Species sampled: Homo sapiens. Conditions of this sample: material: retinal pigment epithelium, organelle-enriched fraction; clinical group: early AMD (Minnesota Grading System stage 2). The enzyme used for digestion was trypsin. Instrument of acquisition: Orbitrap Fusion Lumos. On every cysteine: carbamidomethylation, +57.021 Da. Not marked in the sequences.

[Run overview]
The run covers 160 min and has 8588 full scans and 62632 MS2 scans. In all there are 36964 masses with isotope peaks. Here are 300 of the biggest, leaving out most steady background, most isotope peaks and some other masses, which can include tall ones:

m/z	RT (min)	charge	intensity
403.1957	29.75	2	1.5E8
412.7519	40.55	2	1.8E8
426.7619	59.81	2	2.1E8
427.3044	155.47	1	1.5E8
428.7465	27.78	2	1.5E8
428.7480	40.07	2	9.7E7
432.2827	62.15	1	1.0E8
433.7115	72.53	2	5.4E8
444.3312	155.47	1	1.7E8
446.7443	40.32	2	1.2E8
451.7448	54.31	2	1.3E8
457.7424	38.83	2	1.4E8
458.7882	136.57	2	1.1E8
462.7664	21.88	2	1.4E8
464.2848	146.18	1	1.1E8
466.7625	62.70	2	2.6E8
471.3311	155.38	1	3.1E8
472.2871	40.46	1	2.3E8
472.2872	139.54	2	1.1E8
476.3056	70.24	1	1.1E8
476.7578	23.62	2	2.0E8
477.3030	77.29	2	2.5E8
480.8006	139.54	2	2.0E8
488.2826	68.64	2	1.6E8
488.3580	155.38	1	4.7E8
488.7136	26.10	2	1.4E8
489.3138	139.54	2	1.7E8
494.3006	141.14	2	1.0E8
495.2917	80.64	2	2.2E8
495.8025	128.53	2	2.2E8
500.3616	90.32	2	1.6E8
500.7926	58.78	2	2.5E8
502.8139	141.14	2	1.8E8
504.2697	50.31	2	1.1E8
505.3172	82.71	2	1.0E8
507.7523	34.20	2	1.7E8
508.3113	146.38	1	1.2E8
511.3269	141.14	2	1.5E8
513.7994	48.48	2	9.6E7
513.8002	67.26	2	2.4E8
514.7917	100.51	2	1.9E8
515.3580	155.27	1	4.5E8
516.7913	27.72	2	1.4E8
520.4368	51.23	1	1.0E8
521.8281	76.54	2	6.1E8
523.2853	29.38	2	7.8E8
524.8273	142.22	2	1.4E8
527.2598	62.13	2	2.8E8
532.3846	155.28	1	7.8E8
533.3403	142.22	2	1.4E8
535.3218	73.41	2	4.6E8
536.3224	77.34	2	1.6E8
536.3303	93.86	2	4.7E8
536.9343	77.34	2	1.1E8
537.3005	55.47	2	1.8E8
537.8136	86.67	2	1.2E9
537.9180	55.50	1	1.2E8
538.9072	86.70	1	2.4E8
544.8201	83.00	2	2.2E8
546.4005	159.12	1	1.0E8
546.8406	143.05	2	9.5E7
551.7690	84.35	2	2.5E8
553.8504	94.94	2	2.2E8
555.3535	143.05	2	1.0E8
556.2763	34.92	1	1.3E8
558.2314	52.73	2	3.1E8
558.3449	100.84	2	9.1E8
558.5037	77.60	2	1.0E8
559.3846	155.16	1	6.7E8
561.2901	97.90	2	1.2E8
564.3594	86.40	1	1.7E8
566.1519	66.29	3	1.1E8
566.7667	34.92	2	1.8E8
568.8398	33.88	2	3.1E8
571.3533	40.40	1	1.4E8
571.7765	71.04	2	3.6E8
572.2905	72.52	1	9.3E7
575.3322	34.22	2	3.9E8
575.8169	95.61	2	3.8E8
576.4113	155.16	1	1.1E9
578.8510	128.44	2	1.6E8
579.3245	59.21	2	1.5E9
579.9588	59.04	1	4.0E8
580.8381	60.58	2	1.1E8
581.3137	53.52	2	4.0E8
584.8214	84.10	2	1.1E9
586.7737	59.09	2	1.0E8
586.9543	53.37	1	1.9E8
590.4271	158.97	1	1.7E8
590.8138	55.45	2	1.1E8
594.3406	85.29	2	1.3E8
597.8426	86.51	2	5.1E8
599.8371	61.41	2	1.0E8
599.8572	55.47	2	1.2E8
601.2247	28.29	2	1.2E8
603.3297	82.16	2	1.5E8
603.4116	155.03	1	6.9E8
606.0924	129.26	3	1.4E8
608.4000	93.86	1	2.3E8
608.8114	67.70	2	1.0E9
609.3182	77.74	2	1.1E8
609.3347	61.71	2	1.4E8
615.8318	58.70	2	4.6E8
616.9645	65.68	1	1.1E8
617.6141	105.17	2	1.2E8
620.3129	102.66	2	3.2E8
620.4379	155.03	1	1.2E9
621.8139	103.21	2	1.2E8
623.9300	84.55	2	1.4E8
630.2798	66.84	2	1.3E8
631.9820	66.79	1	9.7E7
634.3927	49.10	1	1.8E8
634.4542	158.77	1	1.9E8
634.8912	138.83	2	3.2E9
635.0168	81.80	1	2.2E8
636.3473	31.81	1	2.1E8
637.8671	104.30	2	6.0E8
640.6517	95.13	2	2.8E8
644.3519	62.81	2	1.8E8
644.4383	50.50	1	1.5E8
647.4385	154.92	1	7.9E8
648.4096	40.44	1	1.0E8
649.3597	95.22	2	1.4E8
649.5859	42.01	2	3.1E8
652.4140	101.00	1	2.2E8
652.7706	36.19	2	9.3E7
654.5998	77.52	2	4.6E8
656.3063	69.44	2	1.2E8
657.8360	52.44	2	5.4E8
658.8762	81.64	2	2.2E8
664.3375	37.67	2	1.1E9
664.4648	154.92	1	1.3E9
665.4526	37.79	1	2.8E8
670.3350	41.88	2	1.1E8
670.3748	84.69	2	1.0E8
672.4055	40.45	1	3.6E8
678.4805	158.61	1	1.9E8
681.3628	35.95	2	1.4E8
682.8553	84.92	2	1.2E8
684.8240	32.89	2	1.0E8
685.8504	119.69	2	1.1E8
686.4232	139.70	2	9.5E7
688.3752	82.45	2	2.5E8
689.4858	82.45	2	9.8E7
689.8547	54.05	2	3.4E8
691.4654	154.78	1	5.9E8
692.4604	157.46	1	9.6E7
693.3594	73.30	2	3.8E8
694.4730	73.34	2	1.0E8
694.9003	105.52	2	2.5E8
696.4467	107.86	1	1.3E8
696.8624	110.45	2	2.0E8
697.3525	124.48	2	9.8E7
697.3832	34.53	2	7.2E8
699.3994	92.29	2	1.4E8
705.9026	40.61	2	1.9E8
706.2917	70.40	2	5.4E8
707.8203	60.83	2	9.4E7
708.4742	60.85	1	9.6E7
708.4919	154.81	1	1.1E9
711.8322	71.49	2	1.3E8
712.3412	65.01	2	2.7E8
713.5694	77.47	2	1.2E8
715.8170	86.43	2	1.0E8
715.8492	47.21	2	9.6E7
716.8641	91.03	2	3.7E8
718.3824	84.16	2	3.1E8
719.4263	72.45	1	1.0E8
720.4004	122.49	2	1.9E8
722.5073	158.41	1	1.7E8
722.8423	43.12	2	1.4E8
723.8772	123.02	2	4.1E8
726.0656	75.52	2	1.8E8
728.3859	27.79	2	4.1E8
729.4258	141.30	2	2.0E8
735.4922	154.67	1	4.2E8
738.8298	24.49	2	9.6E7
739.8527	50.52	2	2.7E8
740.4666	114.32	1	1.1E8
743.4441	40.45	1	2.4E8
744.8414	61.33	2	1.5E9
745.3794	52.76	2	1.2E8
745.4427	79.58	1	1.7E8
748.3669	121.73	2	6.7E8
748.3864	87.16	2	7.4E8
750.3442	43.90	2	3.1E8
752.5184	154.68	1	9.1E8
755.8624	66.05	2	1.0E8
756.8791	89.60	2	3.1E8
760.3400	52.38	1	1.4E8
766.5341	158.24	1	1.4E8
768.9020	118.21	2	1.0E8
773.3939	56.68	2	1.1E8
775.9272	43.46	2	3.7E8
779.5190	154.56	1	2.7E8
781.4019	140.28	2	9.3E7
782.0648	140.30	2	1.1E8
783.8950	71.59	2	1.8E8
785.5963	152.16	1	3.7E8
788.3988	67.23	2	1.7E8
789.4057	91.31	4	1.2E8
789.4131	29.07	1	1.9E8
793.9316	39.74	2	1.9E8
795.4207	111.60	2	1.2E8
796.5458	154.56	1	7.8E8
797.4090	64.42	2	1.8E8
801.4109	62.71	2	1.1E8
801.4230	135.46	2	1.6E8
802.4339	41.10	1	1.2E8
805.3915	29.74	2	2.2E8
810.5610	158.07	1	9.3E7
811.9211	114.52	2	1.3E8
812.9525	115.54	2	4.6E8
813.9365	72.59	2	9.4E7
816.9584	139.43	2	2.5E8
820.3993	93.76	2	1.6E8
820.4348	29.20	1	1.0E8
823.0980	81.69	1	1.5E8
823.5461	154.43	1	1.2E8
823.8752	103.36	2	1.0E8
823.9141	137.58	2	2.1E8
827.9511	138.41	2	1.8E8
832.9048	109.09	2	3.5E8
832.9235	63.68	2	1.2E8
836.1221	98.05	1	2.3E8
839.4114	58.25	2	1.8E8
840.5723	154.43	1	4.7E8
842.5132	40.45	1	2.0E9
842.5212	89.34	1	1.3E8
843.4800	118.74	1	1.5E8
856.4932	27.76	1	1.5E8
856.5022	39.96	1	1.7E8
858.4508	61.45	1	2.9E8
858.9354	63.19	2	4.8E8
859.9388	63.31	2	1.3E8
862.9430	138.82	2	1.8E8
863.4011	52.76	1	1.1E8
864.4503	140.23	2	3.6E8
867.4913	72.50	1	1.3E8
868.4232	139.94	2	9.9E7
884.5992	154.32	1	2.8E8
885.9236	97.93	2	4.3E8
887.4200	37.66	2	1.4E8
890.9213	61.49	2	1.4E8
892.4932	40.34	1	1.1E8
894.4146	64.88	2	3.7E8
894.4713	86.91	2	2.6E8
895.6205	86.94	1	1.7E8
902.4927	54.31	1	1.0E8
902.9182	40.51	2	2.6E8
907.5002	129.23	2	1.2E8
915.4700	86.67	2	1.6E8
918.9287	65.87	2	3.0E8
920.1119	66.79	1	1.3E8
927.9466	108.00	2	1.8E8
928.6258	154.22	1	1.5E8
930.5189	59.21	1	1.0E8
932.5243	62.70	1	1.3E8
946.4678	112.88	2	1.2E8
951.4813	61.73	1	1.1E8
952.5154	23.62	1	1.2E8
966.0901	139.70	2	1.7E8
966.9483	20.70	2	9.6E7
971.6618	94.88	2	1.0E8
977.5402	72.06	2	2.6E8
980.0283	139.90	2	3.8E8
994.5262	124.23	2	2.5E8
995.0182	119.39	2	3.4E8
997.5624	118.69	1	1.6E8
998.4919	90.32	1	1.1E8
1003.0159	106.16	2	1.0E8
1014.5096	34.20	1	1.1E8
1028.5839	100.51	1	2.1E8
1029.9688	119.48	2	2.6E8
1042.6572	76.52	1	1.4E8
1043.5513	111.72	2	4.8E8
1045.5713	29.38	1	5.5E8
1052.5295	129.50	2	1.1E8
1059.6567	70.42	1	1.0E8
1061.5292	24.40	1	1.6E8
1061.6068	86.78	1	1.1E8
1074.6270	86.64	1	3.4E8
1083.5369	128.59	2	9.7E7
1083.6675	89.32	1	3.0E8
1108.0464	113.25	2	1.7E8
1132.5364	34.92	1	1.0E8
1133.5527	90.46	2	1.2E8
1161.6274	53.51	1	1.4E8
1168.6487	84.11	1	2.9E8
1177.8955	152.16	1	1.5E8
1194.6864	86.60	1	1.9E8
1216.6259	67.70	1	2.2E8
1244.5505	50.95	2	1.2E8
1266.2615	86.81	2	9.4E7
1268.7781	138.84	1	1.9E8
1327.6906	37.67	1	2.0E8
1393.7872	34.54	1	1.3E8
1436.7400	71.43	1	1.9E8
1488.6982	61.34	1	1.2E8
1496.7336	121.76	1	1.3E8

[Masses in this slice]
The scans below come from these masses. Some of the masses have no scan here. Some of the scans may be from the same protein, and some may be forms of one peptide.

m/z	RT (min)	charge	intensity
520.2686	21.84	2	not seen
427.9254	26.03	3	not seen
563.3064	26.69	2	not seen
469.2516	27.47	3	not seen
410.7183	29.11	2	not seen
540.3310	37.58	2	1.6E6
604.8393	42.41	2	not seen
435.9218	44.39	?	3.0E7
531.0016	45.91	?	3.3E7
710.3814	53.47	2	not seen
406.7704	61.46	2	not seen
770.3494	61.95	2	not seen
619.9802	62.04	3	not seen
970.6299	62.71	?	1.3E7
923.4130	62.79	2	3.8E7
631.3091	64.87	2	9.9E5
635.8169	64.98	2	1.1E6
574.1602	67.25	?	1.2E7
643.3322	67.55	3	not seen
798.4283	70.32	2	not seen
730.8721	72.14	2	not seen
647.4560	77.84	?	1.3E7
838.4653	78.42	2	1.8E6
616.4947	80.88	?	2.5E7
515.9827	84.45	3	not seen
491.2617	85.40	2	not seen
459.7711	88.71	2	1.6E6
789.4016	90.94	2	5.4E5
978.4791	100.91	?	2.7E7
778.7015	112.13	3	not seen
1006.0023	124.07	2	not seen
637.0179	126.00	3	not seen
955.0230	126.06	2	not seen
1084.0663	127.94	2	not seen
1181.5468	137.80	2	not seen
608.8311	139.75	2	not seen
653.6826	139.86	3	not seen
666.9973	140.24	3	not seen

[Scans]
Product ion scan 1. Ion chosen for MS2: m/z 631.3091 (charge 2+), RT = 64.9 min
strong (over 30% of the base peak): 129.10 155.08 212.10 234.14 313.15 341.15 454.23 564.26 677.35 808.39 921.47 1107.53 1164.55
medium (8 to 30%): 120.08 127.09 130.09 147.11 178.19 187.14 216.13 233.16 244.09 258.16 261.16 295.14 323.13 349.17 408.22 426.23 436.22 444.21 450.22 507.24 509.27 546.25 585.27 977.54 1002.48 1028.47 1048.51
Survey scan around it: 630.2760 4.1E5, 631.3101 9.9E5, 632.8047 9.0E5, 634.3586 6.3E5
Fragment annotation: {"y(1) +K": 147.11, "y(2) +S": 234.14, "y(3) +D": 349.17, "y(4) +T": 450.22, "y(5) +G": 507.24, "y(6) +G": 564.26, "y(7) +L": 677.35, "y(8) +M": 808.39, "y(9) +L": 921.47, "y(11) +GE": 1107.53, "y(12) +G": 1164.55, "b(2) +PG": 155.08, "b(3) +G": 212.10, "b(4) +E": 341.15, "b(5) +L": 454.23, "b(6) +M": 585.27, "b(11)": 1028.47, "y(1)-H2O": 129.10, "y(1)-NH3": 130.09, "y(2)-H2O": 216.13, "y(6)-H2O": 546.25, "b(4)-H2O": 323.13, "b(5)-H2O": 436.22, "a(2)": 127.09, "a(4)": 313.15, "a(5)": 426.23, "internal GGE": 244.09}
Assignment: PGGELMLGGTDSK (confidence 0.99)

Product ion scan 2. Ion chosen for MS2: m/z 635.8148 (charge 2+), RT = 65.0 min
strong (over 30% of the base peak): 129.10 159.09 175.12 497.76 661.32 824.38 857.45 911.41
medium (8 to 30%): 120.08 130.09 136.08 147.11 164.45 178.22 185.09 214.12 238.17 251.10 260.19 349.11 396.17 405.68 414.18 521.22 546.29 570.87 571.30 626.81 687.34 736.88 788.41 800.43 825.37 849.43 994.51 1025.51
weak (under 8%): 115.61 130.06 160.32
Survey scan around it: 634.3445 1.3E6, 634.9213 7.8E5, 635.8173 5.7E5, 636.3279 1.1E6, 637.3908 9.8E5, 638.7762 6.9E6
Fragment annotation: {"y(1) +K": 147.11, "y(2) +I": 260.19, "y(6)": 687.34, "y(7) +L": 800.43, "y(8) +G": 857.45, "y(9) +H": 994.51, "y(9)²⁺": 497.76, "y(10)²⁺ +F": 571.30, "b(3) +EFH": 414.18, "y(1)-H2O": 129.10, "y(1)-NH3": 130.09, "b(3)-H2O": 396.17, "p-H2O²⁺": 626.81, "immonium F": 120.08}
Assignment: EFHGLGD[Dehydrated]CIIK (confidence 0.85)

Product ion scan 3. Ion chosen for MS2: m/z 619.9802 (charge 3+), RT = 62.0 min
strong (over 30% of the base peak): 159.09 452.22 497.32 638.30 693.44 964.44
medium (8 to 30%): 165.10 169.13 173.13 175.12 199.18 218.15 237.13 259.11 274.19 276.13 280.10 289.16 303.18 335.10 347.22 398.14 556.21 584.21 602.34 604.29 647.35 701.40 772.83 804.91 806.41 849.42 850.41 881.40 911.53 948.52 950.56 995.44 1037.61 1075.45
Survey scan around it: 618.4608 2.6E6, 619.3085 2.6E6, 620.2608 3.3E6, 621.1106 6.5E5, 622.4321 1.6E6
Fragment annotation: {"y(1) +R": 175.12, "y(4) +PKP": 497.32, "y(6) +PV": 693.44, "y(6)²⁺": 347.22, "y(10)": 1037.61, "b(3) +SCS": 335.10}
Assignment: SCSMNQLSSGIPVPKPR (confidence 0.90)

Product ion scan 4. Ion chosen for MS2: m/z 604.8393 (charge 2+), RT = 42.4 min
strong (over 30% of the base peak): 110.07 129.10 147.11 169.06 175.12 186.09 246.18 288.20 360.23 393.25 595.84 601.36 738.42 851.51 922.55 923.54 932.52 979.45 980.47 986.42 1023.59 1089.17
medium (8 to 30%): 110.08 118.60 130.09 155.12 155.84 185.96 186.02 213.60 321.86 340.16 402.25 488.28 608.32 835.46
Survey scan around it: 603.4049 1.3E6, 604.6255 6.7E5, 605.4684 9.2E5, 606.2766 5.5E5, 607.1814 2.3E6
Fragment annotation: {"y(1) +R": 175.12, "y(4) +AIE": 488.28, "y(5) +I": 601.36, "y(6) +H": 738.42, "y(7) +L": 851.51, "y(8) +A": 922.55, "y(9) +T": 1023.59, "b(2) +GQ": 186.09, "b(6)": 608.32, "b(2)-NH3": 169.06, "b(4)-H2O": 340.16, "p-H2O²⁺": 595.84, "immonium H": 110.07}
Assignment: GQTALHIAIER (confidence 0.99)

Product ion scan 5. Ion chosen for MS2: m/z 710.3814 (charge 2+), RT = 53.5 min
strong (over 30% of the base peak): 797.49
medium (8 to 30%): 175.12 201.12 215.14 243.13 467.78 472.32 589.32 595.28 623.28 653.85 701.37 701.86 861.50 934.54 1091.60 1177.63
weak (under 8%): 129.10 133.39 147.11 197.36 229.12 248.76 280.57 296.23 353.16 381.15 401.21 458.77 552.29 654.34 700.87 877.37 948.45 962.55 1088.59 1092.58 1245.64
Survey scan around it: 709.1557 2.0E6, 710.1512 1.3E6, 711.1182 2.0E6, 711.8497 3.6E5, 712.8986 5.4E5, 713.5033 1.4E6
Fragment annotation: {"y(1) +R": 175.12, "y(4) +LLA": 472.32, "y(7) +PVE": 797.49, "y(8) +H": 934.54, "y(8)²⁺": 467.78, "y(11) +AGD": 1177.63, "y(11)²⁺": 589.32, "y(12)²⁺ +E": 653.85, "b(2) +LE": 243.13, "b(6)": 623.28, "b(9) +PVE": 948.45, "b(12) +LLA": 1245.64, "y(8)-H2O²⁺": 458.77, "y(10)-H2O": 1088.59, "a(2)": 215.14, "a(6)": 595.28, "p-H2O²⁺": 701.37, "p-NH3²⁺": 701.86, "internal VE-CO": 201.12, "internal VE": 229.12}
Assignment: LEAGDHPVELLAR (confidence 0.99)

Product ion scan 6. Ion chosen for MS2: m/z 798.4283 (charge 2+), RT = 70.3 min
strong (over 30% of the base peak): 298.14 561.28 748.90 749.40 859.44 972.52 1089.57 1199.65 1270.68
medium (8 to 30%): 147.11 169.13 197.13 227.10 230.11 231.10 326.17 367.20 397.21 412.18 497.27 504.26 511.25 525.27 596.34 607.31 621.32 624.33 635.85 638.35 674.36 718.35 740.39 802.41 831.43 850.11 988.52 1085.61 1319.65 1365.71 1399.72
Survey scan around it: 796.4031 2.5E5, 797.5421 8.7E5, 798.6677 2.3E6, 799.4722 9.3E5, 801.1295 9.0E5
Fragment annotation: {"y(1) +K": 147.11, "y(3) +GY": 367.20, "y(4) +H": 504.26, "y(5) +G": 561.28, "y(6) +I": 674.36, "y(7) +Q": 802.41, "y(8) +G": 859.44, "y(9) +L": 972.52, "y(10) +I": 1085.61, "y(11) +N": 1199.65, "y(12) +A": 1270.68, "y(12)²⁺": 635.85, "y(13) +E": 1399.72, "y(14)²⁺ +P": 748.90, "b(2) +VP": 197.13, "b(3) +E": 326.17, "b(4) +A": 397.21, "b(5) +N": 511.25, "b(6) +I": 624.33, "b(6)-NH3": 607.31, "a(2)": 169.13, "a(6)": 596.34, "internal PE": 227.10, "internal PEA": 298.14, "internal PEAN": 412.18, "internal PEANI": 525.27, "internal PEANIL": 638.35, "y(14)²⁺+i": 749.40}
Assignment: VPEANILGQIGHGYK (confidence 0.99)

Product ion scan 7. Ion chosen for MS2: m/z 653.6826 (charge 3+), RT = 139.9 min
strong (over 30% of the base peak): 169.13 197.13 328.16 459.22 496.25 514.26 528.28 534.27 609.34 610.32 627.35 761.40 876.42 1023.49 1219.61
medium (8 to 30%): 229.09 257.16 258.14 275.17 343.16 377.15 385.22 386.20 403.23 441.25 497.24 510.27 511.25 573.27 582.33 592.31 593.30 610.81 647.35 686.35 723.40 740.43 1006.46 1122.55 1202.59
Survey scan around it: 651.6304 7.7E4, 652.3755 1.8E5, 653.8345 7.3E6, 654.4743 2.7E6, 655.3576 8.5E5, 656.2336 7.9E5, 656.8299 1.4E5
Fragment annotation: {"y(2) +QK": 275.17, "y(3) +Q": 403.23, "y(4) +M": 534.27, "y(5) +L": 647.35, "y(6) +N": 761.40, "y(7) +D": 876.42, "y(8) +F": 1023.49, "y(9) +V": 1122.55, "y(10) +P": 1219.61, "b(5)": 528.28, "b(6) +V": 627.35, "b(7) +L": 740.43, "y(2)-H2O": 257.16, "y(2)-NH3": 258.14, "y(3)-H2O": 385.22, "y(3)-NH3": 386.20, "y(8)-NH3": 1006.46, "y(10)-NH3": 1202.59, "b(5)-H2O": 510.27, "b(5)-NH3": 511.25, "b(6)-H2O": 609.34, "b(7)-NH3": 723.40, "internal PV-CO": 169.13, "internal PV": 197.13, "internal NN": 229.09, "internal VNN": 328.16, "internal DNL": 343.16, "internal FDN": 377.15, "internal NNVL": 441.25, "internal PVFD": 459.22, "internal PVFDN": 573.27, "internal PVFDNL": 686.35}
Assignment: ISVNNVLPVFDNLMQQK (confidence 0.99)

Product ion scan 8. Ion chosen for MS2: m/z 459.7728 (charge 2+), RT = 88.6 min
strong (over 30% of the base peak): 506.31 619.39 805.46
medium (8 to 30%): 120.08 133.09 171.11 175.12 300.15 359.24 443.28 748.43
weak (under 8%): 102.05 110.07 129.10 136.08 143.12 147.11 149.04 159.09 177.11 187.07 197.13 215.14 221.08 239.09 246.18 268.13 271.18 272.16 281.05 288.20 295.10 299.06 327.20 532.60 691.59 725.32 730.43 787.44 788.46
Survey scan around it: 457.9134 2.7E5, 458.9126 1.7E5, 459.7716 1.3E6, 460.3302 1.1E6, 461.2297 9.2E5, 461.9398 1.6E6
Fragment annotation: {"y(1) +R": 175.12, "y(2) +L": 288.20, "y(3) +A": 359.24, "y(4) +F": 506.31, "y(5) +L": 619.39, "y(6) +E": 748.43, "y(7) +G": 805.46, "b(2) +IG": 171.11, "b(3) +E": 300.15, "y(2)-NH3": 271.18, "y(6)-H2O": 730.43, "y(7)-H2O": 787.44, "a(2)": 143.12, "a(3)": 272.16, "internal GE": 187.07, "immonium E": 102.05, "immonium F": 120.08}
Assignment: IGELFALR (confidence 0.99)

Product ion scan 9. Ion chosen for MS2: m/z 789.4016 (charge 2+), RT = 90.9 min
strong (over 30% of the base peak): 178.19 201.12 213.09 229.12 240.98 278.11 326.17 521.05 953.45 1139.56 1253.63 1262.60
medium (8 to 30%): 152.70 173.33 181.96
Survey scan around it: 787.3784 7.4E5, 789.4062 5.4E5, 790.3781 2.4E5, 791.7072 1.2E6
Fragment annotation: {"y(8)": 953.45, "y(10) +SV": 1139.56, "b(2) +PD": 213.09, "b(3) +I": 326.17}
Assignment: PDILSVSSCPALYR (confidence 0.90)

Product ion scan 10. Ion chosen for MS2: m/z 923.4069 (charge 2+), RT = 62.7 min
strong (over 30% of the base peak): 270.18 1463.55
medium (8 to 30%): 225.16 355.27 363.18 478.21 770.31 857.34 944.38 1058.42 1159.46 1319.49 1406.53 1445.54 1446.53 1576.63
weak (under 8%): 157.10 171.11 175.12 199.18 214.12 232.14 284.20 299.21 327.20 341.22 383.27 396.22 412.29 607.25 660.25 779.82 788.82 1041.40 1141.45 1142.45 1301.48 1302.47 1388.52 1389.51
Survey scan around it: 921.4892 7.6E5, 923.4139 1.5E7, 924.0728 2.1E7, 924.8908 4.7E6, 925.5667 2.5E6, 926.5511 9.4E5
Fragment annotation: {"y(1) +R": 175.12, "y(2) +G": 232.14, "y(3) +M": 363.18, "y(4) +D": 478.21, "y(5) +E": 607.25, "y(6) +Y": 770.31, "y(7) +S": 857.34, "y(8) +S": 944.38, "y(9) +N": 1058.42, "y(10) +T": 1159.46, "y(11) +C": 1319.49, "y(11)²⁺": 660.25, "y(12) +S": 1406.53, "y(13) +G": 1463.55, "y(14) +I": 1576.63, "y(14)²⁺": 788.82, "b(2) +VG": 157.10, "b(3) +L": 270.18, "b(4) +I": 383.27, "y(9)-NH3": 1041.40, "y(10)-H2O": 1141.45, "y(11)-H2O": 1301.48, "y(11)-NH3": 1302.47, "y(12)-H2O": 1388.52, "y(13)-H2O": 1445.54, "y(13)-NH3": 1446.53, "y(14)-H2O²⁺": 779.82, "a(4)": 355.27, "internal GL": 171.11, "internal GLI": 284.20, "internal GLIG": 341.22, "y(10)-H2O+i": 1142.45, "y(12)-H2O+i": 1389.51}
Assignment: VGLIGSCTNSSYEDMGR (confidence 0.99)

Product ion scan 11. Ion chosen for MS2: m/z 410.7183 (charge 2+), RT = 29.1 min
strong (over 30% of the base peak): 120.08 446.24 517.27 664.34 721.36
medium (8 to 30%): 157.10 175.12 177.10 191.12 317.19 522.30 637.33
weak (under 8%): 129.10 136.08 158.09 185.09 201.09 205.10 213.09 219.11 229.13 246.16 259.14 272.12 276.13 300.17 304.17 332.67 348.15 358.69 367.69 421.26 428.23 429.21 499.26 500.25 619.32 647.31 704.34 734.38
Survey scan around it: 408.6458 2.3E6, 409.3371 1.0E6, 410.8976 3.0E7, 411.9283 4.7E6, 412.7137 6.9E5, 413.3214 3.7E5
Fragment annotation: {"y(1) +R": 175.12, "y(2) +A": 246.16, "y(3) +A": 317.19, "y(4) +E": 446.24, "y(5) +A": 517.27, "y(5)²⁺": 259.14, "y(6) +F": 664.34, "y(6)²⁺": 332.67, "y(7) +G": 721.36, "b(2) +VG": 157.10, "b(3) +F": 304.17, "y(1)-NH3": 158.09, "y(2)-NH3": 229.13, "y(3)-NH3": 300.17, "y(4)-H2O": 428.23, "y(4)-NH3": 429.21, "y(5)-H2O": 499.26, "y(5)-NH3": 500.25, "y(6)-NH3": 647.31, "y(7)-NH3": 704.34, "a(2)": 129.10, "internal GF-CO": 177.10, "internal FA-CO": 191.12, "internal AE": 201.09, "internal GF": 205.10, "internal FA": 219.11, "internal AEA": 272.12, "internal GFA": 276.13, "internal FAE": 348.15, "immonium F": 120.08}
Assignment: VGFAEAAR (confidence 0.99)
Another precursor seems to contribute: SPDTFVR, charge 2, m/z 411.21; its peaks: b(2) 185.09, y(3) 421.26, y(4) 522.30, y(5) 637.33, y(6) 734.38

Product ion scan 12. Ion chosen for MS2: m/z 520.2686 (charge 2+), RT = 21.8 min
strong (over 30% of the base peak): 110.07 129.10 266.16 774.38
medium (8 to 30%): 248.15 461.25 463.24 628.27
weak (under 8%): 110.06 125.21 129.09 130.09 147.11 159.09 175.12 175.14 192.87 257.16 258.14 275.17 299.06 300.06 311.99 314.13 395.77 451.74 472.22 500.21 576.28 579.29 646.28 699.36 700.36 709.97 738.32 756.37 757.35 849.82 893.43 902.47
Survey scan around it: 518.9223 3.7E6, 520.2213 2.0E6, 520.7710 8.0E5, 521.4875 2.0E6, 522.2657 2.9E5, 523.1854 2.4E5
Fragment annotation: {"y(1) +K": 147.11, "y(2) +Q": 275.17, "y(3) +W": 461.25, "y(4) +D": 576.28, "y(6) +PT": 774.38, "y(7) +K": 902.47, "y(7)²⁺": 451.74, "b(2) +HK": 266.16, "b(5) +PTD": 579.29, "b(7) +WQ": 893.43, "y(1)-H2O": 129.10, "y(1)-NH3": 130.09, "y(2)-H2O": 257.16, "y(2)-NH3": 258.14, "y(6)-H2O": 756.37, "y(6)-NH3": 757.35, "b(2)-H2O": 248.15, "internal PTD": 314.13, "internal PTDW": 500.21, "internal PTDWQ": 628.27, "immonium H": 110.07, "immonium W": 159.09}
Assignment: HKPTDWQK (confidence 0.99)

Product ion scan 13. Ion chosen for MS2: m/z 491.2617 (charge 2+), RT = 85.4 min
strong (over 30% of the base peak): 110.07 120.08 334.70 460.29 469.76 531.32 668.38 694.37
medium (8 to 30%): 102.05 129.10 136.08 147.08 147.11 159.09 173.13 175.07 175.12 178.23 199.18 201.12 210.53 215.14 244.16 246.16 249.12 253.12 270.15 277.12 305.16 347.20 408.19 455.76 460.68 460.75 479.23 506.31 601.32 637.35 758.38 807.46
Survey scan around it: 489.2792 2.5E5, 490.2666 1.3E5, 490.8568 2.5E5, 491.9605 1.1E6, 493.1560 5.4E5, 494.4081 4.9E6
Fragment annotation: {"y(1) +R": 175.12, "y(4) +ALF": 506.31, "y(5) +M": 637.35, "y(6) +G": 694.37, "y(7) +L": 807.46, "b(2) +SS": 175.07, "y(2)-NH3": 305.16, "b(3)-H2O": 270.15, "a(2)": 147.08, "immonium F": 120.08}
Assignment: SSLGMALFR (confidence 0.99)

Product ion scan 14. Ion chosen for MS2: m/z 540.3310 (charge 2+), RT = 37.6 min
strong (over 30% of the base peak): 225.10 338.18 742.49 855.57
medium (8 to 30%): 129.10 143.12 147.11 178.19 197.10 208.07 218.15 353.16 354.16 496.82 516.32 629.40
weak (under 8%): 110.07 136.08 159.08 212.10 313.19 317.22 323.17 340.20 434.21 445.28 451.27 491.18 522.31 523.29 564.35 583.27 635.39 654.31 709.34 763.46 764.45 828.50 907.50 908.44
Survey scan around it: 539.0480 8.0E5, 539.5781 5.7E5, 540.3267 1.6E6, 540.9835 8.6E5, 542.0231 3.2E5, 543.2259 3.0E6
Fragment annotation: {"y(1) +K": 147.11, "y(2) +A": 218.15, "y(3) +V": 317.22, "y(4) +Q": 445.28, "y(5) +A": 516.32, "y(6) +I": 629.40, "y(7) +I": 742.49, "y(8) +L": 855.57, "y(9)²⁺ +H": 496.82, "b(2) +SH": 225.10, "b(3) +L": 338.18, "b(4) +I": 451.27, "b(5) +I": 564.35, "b(6) +A": 635.39, "b(7) +Q": 763.46, "y(1)-H2O": 129.10, "a(2)": 197.10, "internal IAQ": 313.19, "immonium H": 110.07}
Assignment: SHLIIAQVAK (confidence 0.99)

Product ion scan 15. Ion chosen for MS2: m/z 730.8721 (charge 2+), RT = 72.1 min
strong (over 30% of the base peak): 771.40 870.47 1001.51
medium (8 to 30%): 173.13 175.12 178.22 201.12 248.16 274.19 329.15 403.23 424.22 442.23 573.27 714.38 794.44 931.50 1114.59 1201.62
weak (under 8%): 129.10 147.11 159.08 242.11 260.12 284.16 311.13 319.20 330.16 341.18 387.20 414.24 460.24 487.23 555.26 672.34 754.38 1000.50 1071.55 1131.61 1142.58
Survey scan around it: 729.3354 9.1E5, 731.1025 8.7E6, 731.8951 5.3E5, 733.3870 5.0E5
Fragment annotation: {"y(1) +R": 175.12, "y(2) +V": 274.19, "y(3) +E": 403.23, "y(6) +PVD": 714.38, "y(7) +G": 771.40, "y(8) +V": 870.47, "y(9) +M": 1001.51, "y(10) +L": 1114.59, "y(11) +S": 1201.62, "b(2) +TG": 159.08, "b(3) +T": 260.12, "b(5) +SL": 460.24, "y(7)-NH3": 754.38, "b(3)-H2O": 242.11, "b(4)-H2O": 329.15, "b(5)-H2O": 442.23, "b(6)-H2O": 573.27, "b(7)-H2O": 672.34, "internal SL-CO": 173.13, "internal SL": 201.12}
Assignment: TGTSLMVGPVDEVR (confidence 0.99)

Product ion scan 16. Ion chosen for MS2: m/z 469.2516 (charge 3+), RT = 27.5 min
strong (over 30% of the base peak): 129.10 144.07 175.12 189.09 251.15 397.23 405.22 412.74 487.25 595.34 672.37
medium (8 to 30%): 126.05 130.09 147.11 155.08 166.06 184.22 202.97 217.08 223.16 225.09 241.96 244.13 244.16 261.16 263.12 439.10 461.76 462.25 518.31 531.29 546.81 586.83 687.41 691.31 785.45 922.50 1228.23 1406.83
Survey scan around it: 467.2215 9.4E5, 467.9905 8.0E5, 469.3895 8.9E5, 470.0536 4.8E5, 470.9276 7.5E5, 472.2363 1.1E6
Fragment annotation: {"y(1) +K": 147.11, "y(2) +N": 261.16, "y(4) +PE": 487.25, "y(4)²⁺": 244.13, "y(6) +GK": 672.37, "y(7) +I": 785.45, "y(8) +H": 922.50, "y(8)²⁺": 461.76, "y(9)²⁺ +L": 518.31, "y(10)²⁺ +G": 546.81, "y(11)²⁺ +P": 595.34, "y(11)³⁺": 397.23, "b(2) +DT": 217.08, "y(1)-H2O": 129.10, "y(1)-NH3": 130.09, "y(11)-NH3²⁺": 586.83, "a(2)": 189.09, "internal PG": 155.08, "internal LH-CO": 223.16, "internal LH": 251.15, "internal PGLH": 405.22}
Assignment: DTPGLHIGKPENK (confidence 0.99)

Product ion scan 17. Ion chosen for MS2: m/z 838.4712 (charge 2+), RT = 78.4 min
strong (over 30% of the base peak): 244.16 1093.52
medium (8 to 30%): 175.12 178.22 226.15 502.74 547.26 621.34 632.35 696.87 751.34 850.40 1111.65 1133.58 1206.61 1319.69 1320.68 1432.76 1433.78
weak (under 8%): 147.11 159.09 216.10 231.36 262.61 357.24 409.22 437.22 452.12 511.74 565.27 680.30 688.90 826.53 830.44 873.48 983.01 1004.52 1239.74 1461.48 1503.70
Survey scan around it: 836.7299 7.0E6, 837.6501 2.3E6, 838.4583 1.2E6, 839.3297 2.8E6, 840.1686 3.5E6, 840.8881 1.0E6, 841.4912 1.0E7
Fragment annotation: {"y(1) +K": 147.11, "y(2) +P": 244.16, "y(3) +I": 357.24, "y(8)": 826.53, "y(12)": 1239.74, "y(13)²⁺ +H": 688.90, "b(4)": 437.22, "b(5) +Q": 565.27, "b(6) +D": 680.30, "b(7) +A": 751.34, "b(8) +V": 850.40, "b(10)²⁺ +TA": 511.74, "b(11) +A": 1093.52, "b(11)²⁺": 547.26, "b(12) +L": 1206.61, "b(13) +L": 1319.69, "b(14) +I": 1432.76, "y(2)-H2O": 226.15, "b(10)-H2O²⁺": 502.74, "a(4)": 409.22, "b(14)+i": 1433.78}
Assignment: IEGHQDAVTAALLIPK (confidence 0.99)

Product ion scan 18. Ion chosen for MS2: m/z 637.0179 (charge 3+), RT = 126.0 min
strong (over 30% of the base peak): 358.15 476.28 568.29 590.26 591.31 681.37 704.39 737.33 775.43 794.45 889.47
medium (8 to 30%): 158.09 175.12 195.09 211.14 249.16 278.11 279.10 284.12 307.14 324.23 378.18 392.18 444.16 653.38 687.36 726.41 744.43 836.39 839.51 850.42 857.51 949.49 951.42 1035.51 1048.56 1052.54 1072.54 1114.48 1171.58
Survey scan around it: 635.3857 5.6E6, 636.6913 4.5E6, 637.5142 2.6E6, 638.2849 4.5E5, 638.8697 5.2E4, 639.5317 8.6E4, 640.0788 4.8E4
Fragment annotation: {"y(1) +R": 175.12, "y(4) +SLT": 476.28, "y(5) +D": 591.31, "y(6) +I": 704.39, "y(7) +A": 775.43, "y(8) +N": 889.47, "y(9) +Y": 1052.54, "b(6)": 744.43, "b(7) +I": 857.51, "y(1)-NH3": 158.09, "y(6)-NH3": 687.36, "y(9)-NH3": 1035.51, "b(6)-H2O": 726.41, "b(7)-H2O": 839.51, "internal PLI": 324.23}
Assignment: EYKPLIIYNAIDSLTR (confidence 0.99)

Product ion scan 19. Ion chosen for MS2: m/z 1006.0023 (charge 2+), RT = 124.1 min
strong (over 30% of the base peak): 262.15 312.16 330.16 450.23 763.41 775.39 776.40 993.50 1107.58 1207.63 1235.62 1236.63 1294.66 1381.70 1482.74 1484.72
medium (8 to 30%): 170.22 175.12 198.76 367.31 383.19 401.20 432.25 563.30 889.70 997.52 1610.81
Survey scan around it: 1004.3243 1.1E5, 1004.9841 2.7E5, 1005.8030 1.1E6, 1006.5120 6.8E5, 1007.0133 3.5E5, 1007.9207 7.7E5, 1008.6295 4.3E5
Fragment annotation: {"y(1) +R": 175.12, "y(2) +S": 262.15, "y(4) +GI": 432.25, "y(5) +M": 563.30, "y(7) +SL": 763.41, "y(9) +TE": 993.50, "y(11) +TI": 1207.63, "y(12) +S": 1294.66, "y(13) +S": 1381.70, "y(14) +T": 1482.74, "y(15) +Q": 1610.81, "b(3) +ESL": 330.16, "b(4) +A": 401.20, "b(3)-H2O": 312.16, "b(4)-H2O": 383.19}
Assignment: ESLAQTSSTITESLMGISR (confidence 0.99)

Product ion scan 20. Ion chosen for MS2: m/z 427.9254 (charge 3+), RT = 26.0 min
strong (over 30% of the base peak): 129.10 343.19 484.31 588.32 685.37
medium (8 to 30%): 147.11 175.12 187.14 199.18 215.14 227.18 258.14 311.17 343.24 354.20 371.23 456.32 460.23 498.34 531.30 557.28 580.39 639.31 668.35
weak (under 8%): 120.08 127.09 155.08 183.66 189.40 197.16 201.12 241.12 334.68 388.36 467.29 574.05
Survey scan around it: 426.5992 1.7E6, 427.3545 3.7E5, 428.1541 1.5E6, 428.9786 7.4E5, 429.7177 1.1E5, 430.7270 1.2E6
Fragment annotation: {"y(1) +K": 147.11, "y(4) +NNR": 531.30, "y(5) +G": 588.32, "y(6) +P": 685.37, "y(6)²⁺": 343.19, "b(2) +KE": 258.14, "b(3) +L": 371.23, "b(4) +L": 484.31, "y(1)-H2O": 129.10, "y(6)-NH3": 668.35, "y(6)-NH3²⁺": 334.68, "b(2)-NH3": 241.12, "b(3)-NH3": 354.20, "b(4)-NH3": 467.29, "a(3)": 343.24, "internal PG-CO": 127.09, "internal PG": 155.08, "internal LL-CO": 199.18, "internal LL": 227.18}
Assignment: KELLLPGNNRK (confidence 0.99)

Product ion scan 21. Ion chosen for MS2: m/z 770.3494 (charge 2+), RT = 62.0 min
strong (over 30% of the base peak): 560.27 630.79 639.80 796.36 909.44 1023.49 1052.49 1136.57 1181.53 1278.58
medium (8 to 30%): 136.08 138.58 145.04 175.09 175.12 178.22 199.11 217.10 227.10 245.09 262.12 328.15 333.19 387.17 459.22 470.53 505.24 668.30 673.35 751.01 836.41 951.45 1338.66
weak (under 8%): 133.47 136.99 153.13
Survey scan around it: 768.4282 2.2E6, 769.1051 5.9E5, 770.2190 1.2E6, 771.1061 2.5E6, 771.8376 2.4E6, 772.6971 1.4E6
Fragment annotation: {"y(5)": 459.22, "y(6) +T": 560.27, "y(7) +L": 673.35, "y(8) +Y": 836.41, "y(9) +D": 951.45, "y(10) +T": 1052.49, "y(11) +E": 1181.53, "y(12) +P": 1278.58, "y(12)²⁺": 639.80, "b(2) +FN": 262.12, "y(12)-H2O²⁺": 630.79, "b(2)-NH3": 245.09, "internal PE-CO": 199.11, "internal PE": 227.10, "internal PET": 328.15, "immonium Y": 136.08}
Assignment: FNPETDYLTGTD[Dehydrated]GK (confidence 0.60); alternatively FNPETDYLTGT[Dehydrated]DGK (confidence 0.25)

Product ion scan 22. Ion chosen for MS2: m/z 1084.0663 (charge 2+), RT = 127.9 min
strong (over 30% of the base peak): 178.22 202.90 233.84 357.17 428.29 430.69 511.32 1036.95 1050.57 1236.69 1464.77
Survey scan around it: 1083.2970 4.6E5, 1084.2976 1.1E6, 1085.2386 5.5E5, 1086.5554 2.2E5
Fragment annotation: {"y(4)": 428.29, "y(10)": 1050.57, "y(11) +W": 1236.69, "y(13) +VE": 1464.77}
Assignment: SSVSTIQVEWPEPDLAPAIK (confidence 0.60)

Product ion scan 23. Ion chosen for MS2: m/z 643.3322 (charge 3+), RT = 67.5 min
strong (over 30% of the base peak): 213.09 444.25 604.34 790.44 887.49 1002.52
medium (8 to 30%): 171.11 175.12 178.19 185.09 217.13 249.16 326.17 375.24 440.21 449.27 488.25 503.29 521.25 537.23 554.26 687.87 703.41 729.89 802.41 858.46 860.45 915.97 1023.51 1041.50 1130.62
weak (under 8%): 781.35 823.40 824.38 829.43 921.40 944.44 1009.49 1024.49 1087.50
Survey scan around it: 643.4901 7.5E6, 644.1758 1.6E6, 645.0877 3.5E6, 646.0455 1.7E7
Fragment annotation: {"y(1) +R": 175.12, "y(3) +VT": 375.24, "y(4) +Q": 503.29, "y(5) +T": 604.34, "y(6) +V": 703.41, "y(7) +S": 790.44, "y(8) +P": 887.49, "y(8)²⁺": 444.25, "y(9) +D": 1002.52, "y(10) +K": 1130.62, "y(12)²⁺ +PF": 687.87, "y(15)²⁺ +LNN": 858.46, "y(16)²⁺ +D": 915.97, "b(2) +PD": 213.09, "b(3) +L": 326.17, "b(4) +N": 440.21, "b(5) +N": 554.26, "b(9)": 1041.50, "b(9)²⁺": 521.25, "b(5)-NH3": 537.23, "b(7)-NH3": 781.35, "a(2)": 185.09, "internal PFKD": 488.25}
Assignment: PDLNNPFKDPSVTQVTR (confidence 0.99)

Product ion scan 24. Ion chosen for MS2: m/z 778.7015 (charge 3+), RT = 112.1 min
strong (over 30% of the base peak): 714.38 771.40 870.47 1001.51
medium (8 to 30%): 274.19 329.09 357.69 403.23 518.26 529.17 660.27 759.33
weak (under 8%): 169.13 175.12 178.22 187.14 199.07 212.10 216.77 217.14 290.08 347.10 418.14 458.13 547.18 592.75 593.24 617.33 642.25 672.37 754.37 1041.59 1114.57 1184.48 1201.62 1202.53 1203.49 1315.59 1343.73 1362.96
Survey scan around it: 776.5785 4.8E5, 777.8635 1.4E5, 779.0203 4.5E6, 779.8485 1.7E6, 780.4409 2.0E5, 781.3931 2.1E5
Against scan 15, this peptide measures about 873.35 Da heavier. Recurring here: that scan's y(1), y(2), y(3), y(6), y(7), y(8), y(9) and y(11).
Fragment annotation: {"y(1) +R": 175.12, "y(2) +V": 274.19, "y(3) +E": 403.23, "y(4) +D": 518.26, "y(5) +V": 617.33, "y(6) +P": 714.38, "y(6)²⁺": 357.69, "y(7) +G": 771.40, "y(8) +V": 870.47, "y(9) +M": 1001.51, "y(11) +SL": 1201.62, "b(3) +EGC": 347.10, "b(5) +EA": 547.18, "b(6) +I": 660.27, "b(7) +V": 759.33, "y(7)-NH3": 754.37, "b(3)-H2O": 329.09, "b(4)-H2O": 458.13, "b(5)-H2O": 529.17, "b(6)-H2O": 642.25, "b(13)-H2O": 1315.59, "internal CE": 290.08, "internal GCEA": 418.14}
Assignment: EGCEAIVDTGTSLMVGPVDEVR (confidence 0.99)

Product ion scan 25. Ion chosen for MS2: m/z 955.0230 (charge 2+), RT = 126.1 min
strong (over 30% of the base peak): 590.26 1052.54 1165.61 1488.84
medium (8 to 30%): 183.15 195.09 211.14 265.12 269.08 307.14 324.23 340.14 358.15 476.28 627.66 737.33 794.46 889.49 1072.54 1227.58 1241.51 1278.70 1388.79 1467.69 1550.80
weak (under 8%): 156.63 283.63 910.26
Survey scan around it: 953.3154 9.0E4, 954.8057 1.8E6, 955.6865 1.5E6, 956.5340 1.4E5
Same neutral mass as scan 18, in a different charge state and at about the same time. Shared peaks include scan 18's y(4), y(8) and y(9).
Fragment annotation: {"y(4)": 476.28, "y(8)": 889.49, "y(9) +Y": 1052.54, "y(10) +I": 1165.61, "y(11) +I": 1278.70, "y(13) +PL": 1488.84, "a(2)": 265.12, "internal PL-CO": 183.15, "internal PL": 211.14, "internal PLI": 324.23}
Assignment: EYKPLIIYNAIDSLTR (confidence 0.90)

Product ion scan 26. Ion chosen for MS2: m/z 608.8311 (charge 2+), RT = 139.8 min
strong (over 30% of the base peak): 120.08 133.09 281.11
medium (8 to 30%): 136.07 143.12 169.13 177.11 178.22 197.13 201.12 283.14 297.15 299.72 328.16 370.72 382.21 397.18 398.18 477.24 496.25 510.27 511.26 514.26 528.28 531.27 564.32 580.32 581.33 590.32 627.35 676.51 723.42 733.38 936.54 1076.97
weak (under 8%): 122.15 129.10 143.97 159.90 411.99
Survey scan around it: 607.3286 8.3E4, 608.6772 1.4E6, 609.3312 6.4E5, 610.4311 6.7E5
Against scan 7, this peptide measures about 742.38 Da lighter. The peaks in common include scan 7's b(5) and b(6). Shifted by that mass: that scan's y(8) to 281.11 (y(2) here), y(10) to 477.24 (y(4) here).
Fragment annotation: {"y(2) +FD": 281.11, "y(4) +PV": 477.24, "y(5) +L": 590.32, "b(2) +IS": 201.12, "b(5) +VNN": 528.28, "b(6) +V": 627.35, "b(9) +LPV": 936.54, "b(5)-H2O": 510.27, "b(5)-NH3": 511.26, "b(7)-NH3": 723.42, "internal PV-CO": 169.13, "internal PV": 197.13, "internal VNN": 328.16, "immonium F": 120.08}
Assignment: ISVNNVLPVFD (confidence 0.99)

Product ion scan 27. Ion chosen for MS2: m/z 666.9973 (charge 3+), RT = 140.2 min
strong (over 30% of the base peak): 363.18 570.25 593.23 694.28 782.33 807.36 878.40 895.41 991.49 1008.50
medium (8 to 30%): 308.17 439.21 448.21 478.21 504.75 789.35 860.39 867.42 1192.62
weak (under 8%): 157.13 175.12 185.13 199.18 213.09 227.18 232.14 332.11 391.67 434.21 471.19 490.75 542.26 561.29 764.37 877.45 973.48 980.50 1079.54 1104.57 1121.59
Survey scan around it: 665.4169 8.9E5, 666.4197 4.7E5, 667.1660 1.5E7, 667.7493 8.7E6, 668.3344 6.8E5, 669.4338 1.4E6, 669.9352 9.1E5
Fragment annotation: {"y(1) +R": 175.12, "y(2) +G": 232.14, "y(3) +M": 363.18, "y(4) +D": 478.21, "y(5) +D": 593.23, "y(6) +T": 694.28, "y(7) +L": 807.36, "y(8) +A": 878.40, "y(9) +L": 991.49, "y(10) +L": 1104.57, "b(3) +VAH": 308.17, "b(4) +M": 439.21, "b(5) +M": 570.25, "b(7) +PD": 782.33, "b(7)²⁺": 391.67, "b(8) +I": 895.41, "b(8)²⁺": 448.21, "b(9) +L": 1008.50, "b(9)²⁺": 504.75, "b(10) +L": 1121.59, "b(10)²⁺": 561.29, "b(11) +A": 1192.62, "y(7)-H2O": 789.35, "y(8)-H2O": 860.39, "y(9)-H2O": 973.48, "a(5)": 542.26, "a(8)": 867.42, "a(9)": 980.50, "internal LA-CO": 157.13, "internal LA": 185.13, "internal IL-CO": 199.18, "internal PD": 213.09, "internal IL": 227.18, "internal TDD": 332.11, "internal AHMM": 471.19}
Assignment: VAHMMPDILLALTDDMGR (confidence 0.99)

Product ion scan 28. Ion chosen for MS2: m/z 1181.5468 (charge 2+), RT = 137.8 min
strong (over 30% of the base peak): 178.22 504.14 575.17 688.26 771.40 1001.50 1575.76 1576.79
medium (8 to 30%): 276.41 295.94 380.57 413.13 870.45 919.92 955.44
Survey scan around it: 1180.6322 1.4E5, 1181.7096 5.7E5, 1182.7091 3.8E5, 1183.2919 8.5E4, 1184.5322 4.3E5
Fragment annotation: {"y(7)": 771.40, "y(9) +MV": 1001.50, "y(15)": 1575.76, "b(4)": 504.14, "b(5) +A": 575.17, "b(6) +I": 688.26}
Assignment: [Formyl]-EGCEAIVDTGTSLMVGPVDEVR (confidence 0.40)

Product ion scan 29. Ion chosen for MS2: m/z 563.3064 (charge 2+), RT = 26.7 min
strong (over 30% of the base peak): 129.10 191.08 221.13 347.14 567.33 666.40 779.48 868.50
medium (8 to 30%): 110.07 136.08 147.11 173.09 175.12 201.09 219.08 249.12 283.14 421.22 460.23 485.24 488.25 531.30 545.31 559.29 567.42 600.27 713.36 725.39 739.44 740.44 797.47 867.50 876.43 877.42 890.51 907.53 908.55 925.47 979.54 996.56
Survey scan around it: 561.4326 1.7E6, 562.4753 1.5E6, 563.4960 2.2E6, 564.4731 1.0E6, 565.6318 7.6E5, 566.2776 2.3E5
Fragment annotation: {"y(1) +K": 147.11, "y(5)": 567.33, "y(6) +V": 666.40, "y(7) +L": 779.48, "y(8) +Q": 907.53, "b(2) +M[Oxidation]A": 219.08, "b(3) +Q": 347.14, "b(4) +L": 460.23, "b(5) +V": 559.29, "y(1)-H2O": 129.10, "y(8)-NH3": 890.51, "b(3)-CH4SO": 283.14, "a(2)": 191.08, "internal VPSH": 421.22, "immonium H": 110.07}
Assignment: M[Oxidation]AQLVPSHVK (confidence 0.99)

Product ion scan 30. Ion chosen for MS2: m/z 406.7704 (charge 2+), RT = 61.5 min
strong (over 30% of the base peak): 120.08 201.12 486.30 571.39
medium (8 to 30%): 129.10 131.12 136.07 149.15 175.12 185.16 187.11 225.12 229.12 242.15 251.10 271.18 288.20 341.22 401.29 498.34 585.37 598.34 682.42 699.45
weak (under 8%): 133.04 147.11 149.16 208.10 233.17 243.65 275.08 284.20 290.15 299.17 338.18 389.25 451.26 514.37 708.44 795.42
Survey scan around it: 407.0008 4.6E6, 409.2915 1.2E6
Fragment annotation: {"y(1) +R": 175.12, "y(2) +L": 288.20, "y(3) +I": 401.29, "y(4) +L": 514.37, "y(5) +G": 571.39, "y(6) +Q": 699.45, "b(2) +LQ": 242.15, "b(3) +G": 299.17, "y(6)-NH3": 682.42, "b(2)-NH3": 225.12, "a(3)": 271.18, "internal GLI": 284.20}
Assignment: LQGLILR (confidence 0.99)

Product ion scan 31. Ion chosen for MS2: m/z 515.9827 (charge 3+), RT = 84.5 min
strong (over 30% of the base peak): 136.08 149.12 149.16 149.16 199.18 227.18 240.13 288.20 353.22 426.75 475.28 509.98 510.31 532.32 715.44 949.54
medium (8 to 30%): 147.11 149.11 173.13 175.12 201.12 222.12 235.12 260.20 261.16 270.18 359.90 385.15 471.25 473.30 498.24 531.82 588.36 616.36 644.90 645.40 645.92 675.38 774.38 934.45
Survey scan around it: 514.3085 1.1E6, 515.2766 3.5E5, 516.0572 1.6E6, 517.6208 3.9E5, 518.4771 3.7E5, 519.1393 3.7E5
Fragment annotation: {"y(1) +K": 147.11, "y(2) +L": 260.20, "y(5) +DIQ": 616.36, "y(6) +V": 715.44, "y(7)²⁺ +H": 426.75, "y(8) +P": 949.54, "y(8)²⁺": 475.28, "y(9)²⁺ +L": 531.82, "y(10)²⁺ +I": 588.36, "y(11)²⁺ +L": 644.90, "b(2)-H2O": 240.13, "b(3)-H2O": 353.22, "p-H2O³⁺": 509.98, "p-NH3³⁺": 510.31, "internal LI-CO": 199.18, "internal LI": 227.18, "internal PH": 235.12}
Assignment: EKLILPHVDIQLK (confidence 0.99)

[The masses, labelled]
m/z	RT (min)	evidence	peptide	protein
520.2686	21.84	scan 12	HKPTDWQK	FAM162A
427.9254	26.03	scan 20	KELLLPGNNRK	ICAM1
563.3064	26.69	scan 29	M[Oxidation]AQLVPSHVK	EPHX1
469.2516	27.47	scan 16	DTPGLHIGKPENK	ACADSB
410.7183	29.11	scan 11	VGFAEAAR	CTSD
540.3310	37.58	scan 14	SHLIIAQVAK	BTD
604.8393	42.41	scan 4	GQTALHIAIER	TRPV4 (or a close relative)
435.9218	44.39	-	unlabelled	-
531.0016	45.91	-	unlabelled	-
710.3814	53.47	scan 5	LEAGDHPVELLAR	SPARC
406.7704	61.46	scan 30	LQGLILR	CLCN7
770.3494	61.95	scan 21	FNPETDYLTGTD[Dehydrated]GK (site uncertain)	ACO2
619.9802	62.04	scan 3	SCSMNQLSSGIPVPKPR	STIM2
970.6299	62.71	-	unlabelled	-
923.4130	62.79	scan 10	VGLIGSCTNSSYEDMGR	ACO2
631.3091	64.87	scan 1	PGGELMLGGTDSK	CTSD
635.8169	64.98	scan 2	EFHGLGD[Dehydrated]CIIK	SLC25A4
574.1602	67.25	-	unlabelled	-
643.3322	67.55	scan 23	PDLNNPFKDPSVTQVTR	SCAMP1
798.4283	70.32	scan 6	VPEANILGQIGHGYK	ACADSB
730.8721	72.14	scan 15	TGTSLMVGPVDEVR	CTSD
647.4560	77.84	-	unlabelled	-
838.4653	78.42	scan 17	IEGHQDAVTAALLIPK	WDFY1
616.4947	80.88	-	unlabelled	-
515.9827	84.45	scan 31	EKLILPHVDIQLK	IDH2
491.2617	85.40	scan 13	SSLGMALFR	ABCC5 (or a close relative)
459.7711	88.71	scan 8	IGELFALR	RMND1
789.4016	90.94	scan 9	PDILSVSSCPALYR	STIM2
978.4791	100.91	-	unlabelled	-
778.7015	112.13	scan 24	EGCEAIVDTGTSLMVGPVDEVR	CTSD
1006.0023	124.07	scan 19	ESLAQTSSTITESLMGISR	BNIP1
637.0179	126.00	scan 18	EYKPLIIYNAIDSLTR	GNAZ
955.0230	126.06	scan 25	EYKPLIIYNAIDSLTR	GNAZ
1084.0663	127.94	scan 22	SSVSTIQVEWPEPDLAPAIK (uncertain)	CLDN23, if the peptide is right
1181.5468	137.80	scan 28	[Formyl]-EGCEAIVDTGTSLMVGPVDEVR (only a guess)	CTSD, if the peptide is right
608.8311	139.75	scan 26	ISVNNVLPVFD	CTSD
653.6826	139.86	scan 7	ISVNNVLPVFDNLMQQK	CTSD
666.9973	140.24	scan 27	VAHMMPDILLALTDDMGR	LRAT

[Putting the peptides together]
- Scans 1, 7, 11, 15, 24 and 26: 6 peptides of Cathepsin D (CTSD, P07339). These scans cover residues 206-222, 241-253, 288-309 and 404-411 of its 412 residues. Scan 28 may belong here too.
- Scans 3 and 9: 2 peptides of Stromal interaction molecule 2 (STIM2, Q9P246). These scans cover residues 559-572 and 678-694 of its 746 residues.
- Scans 6 and 16: 2 peptides of Short/branched chain specific acyl-CoA dehydrogenase, mitochondrial (ACADSB, P45954). These scans cover residues 240-252 and 270-284 of its 432 residues.
- Scans 10 and 21: 2 peptides of Aconitate hydratase, mitochondrial (ACO2, Q99798). These scans cover residues 379-395 and 507-520 of its 780 residues.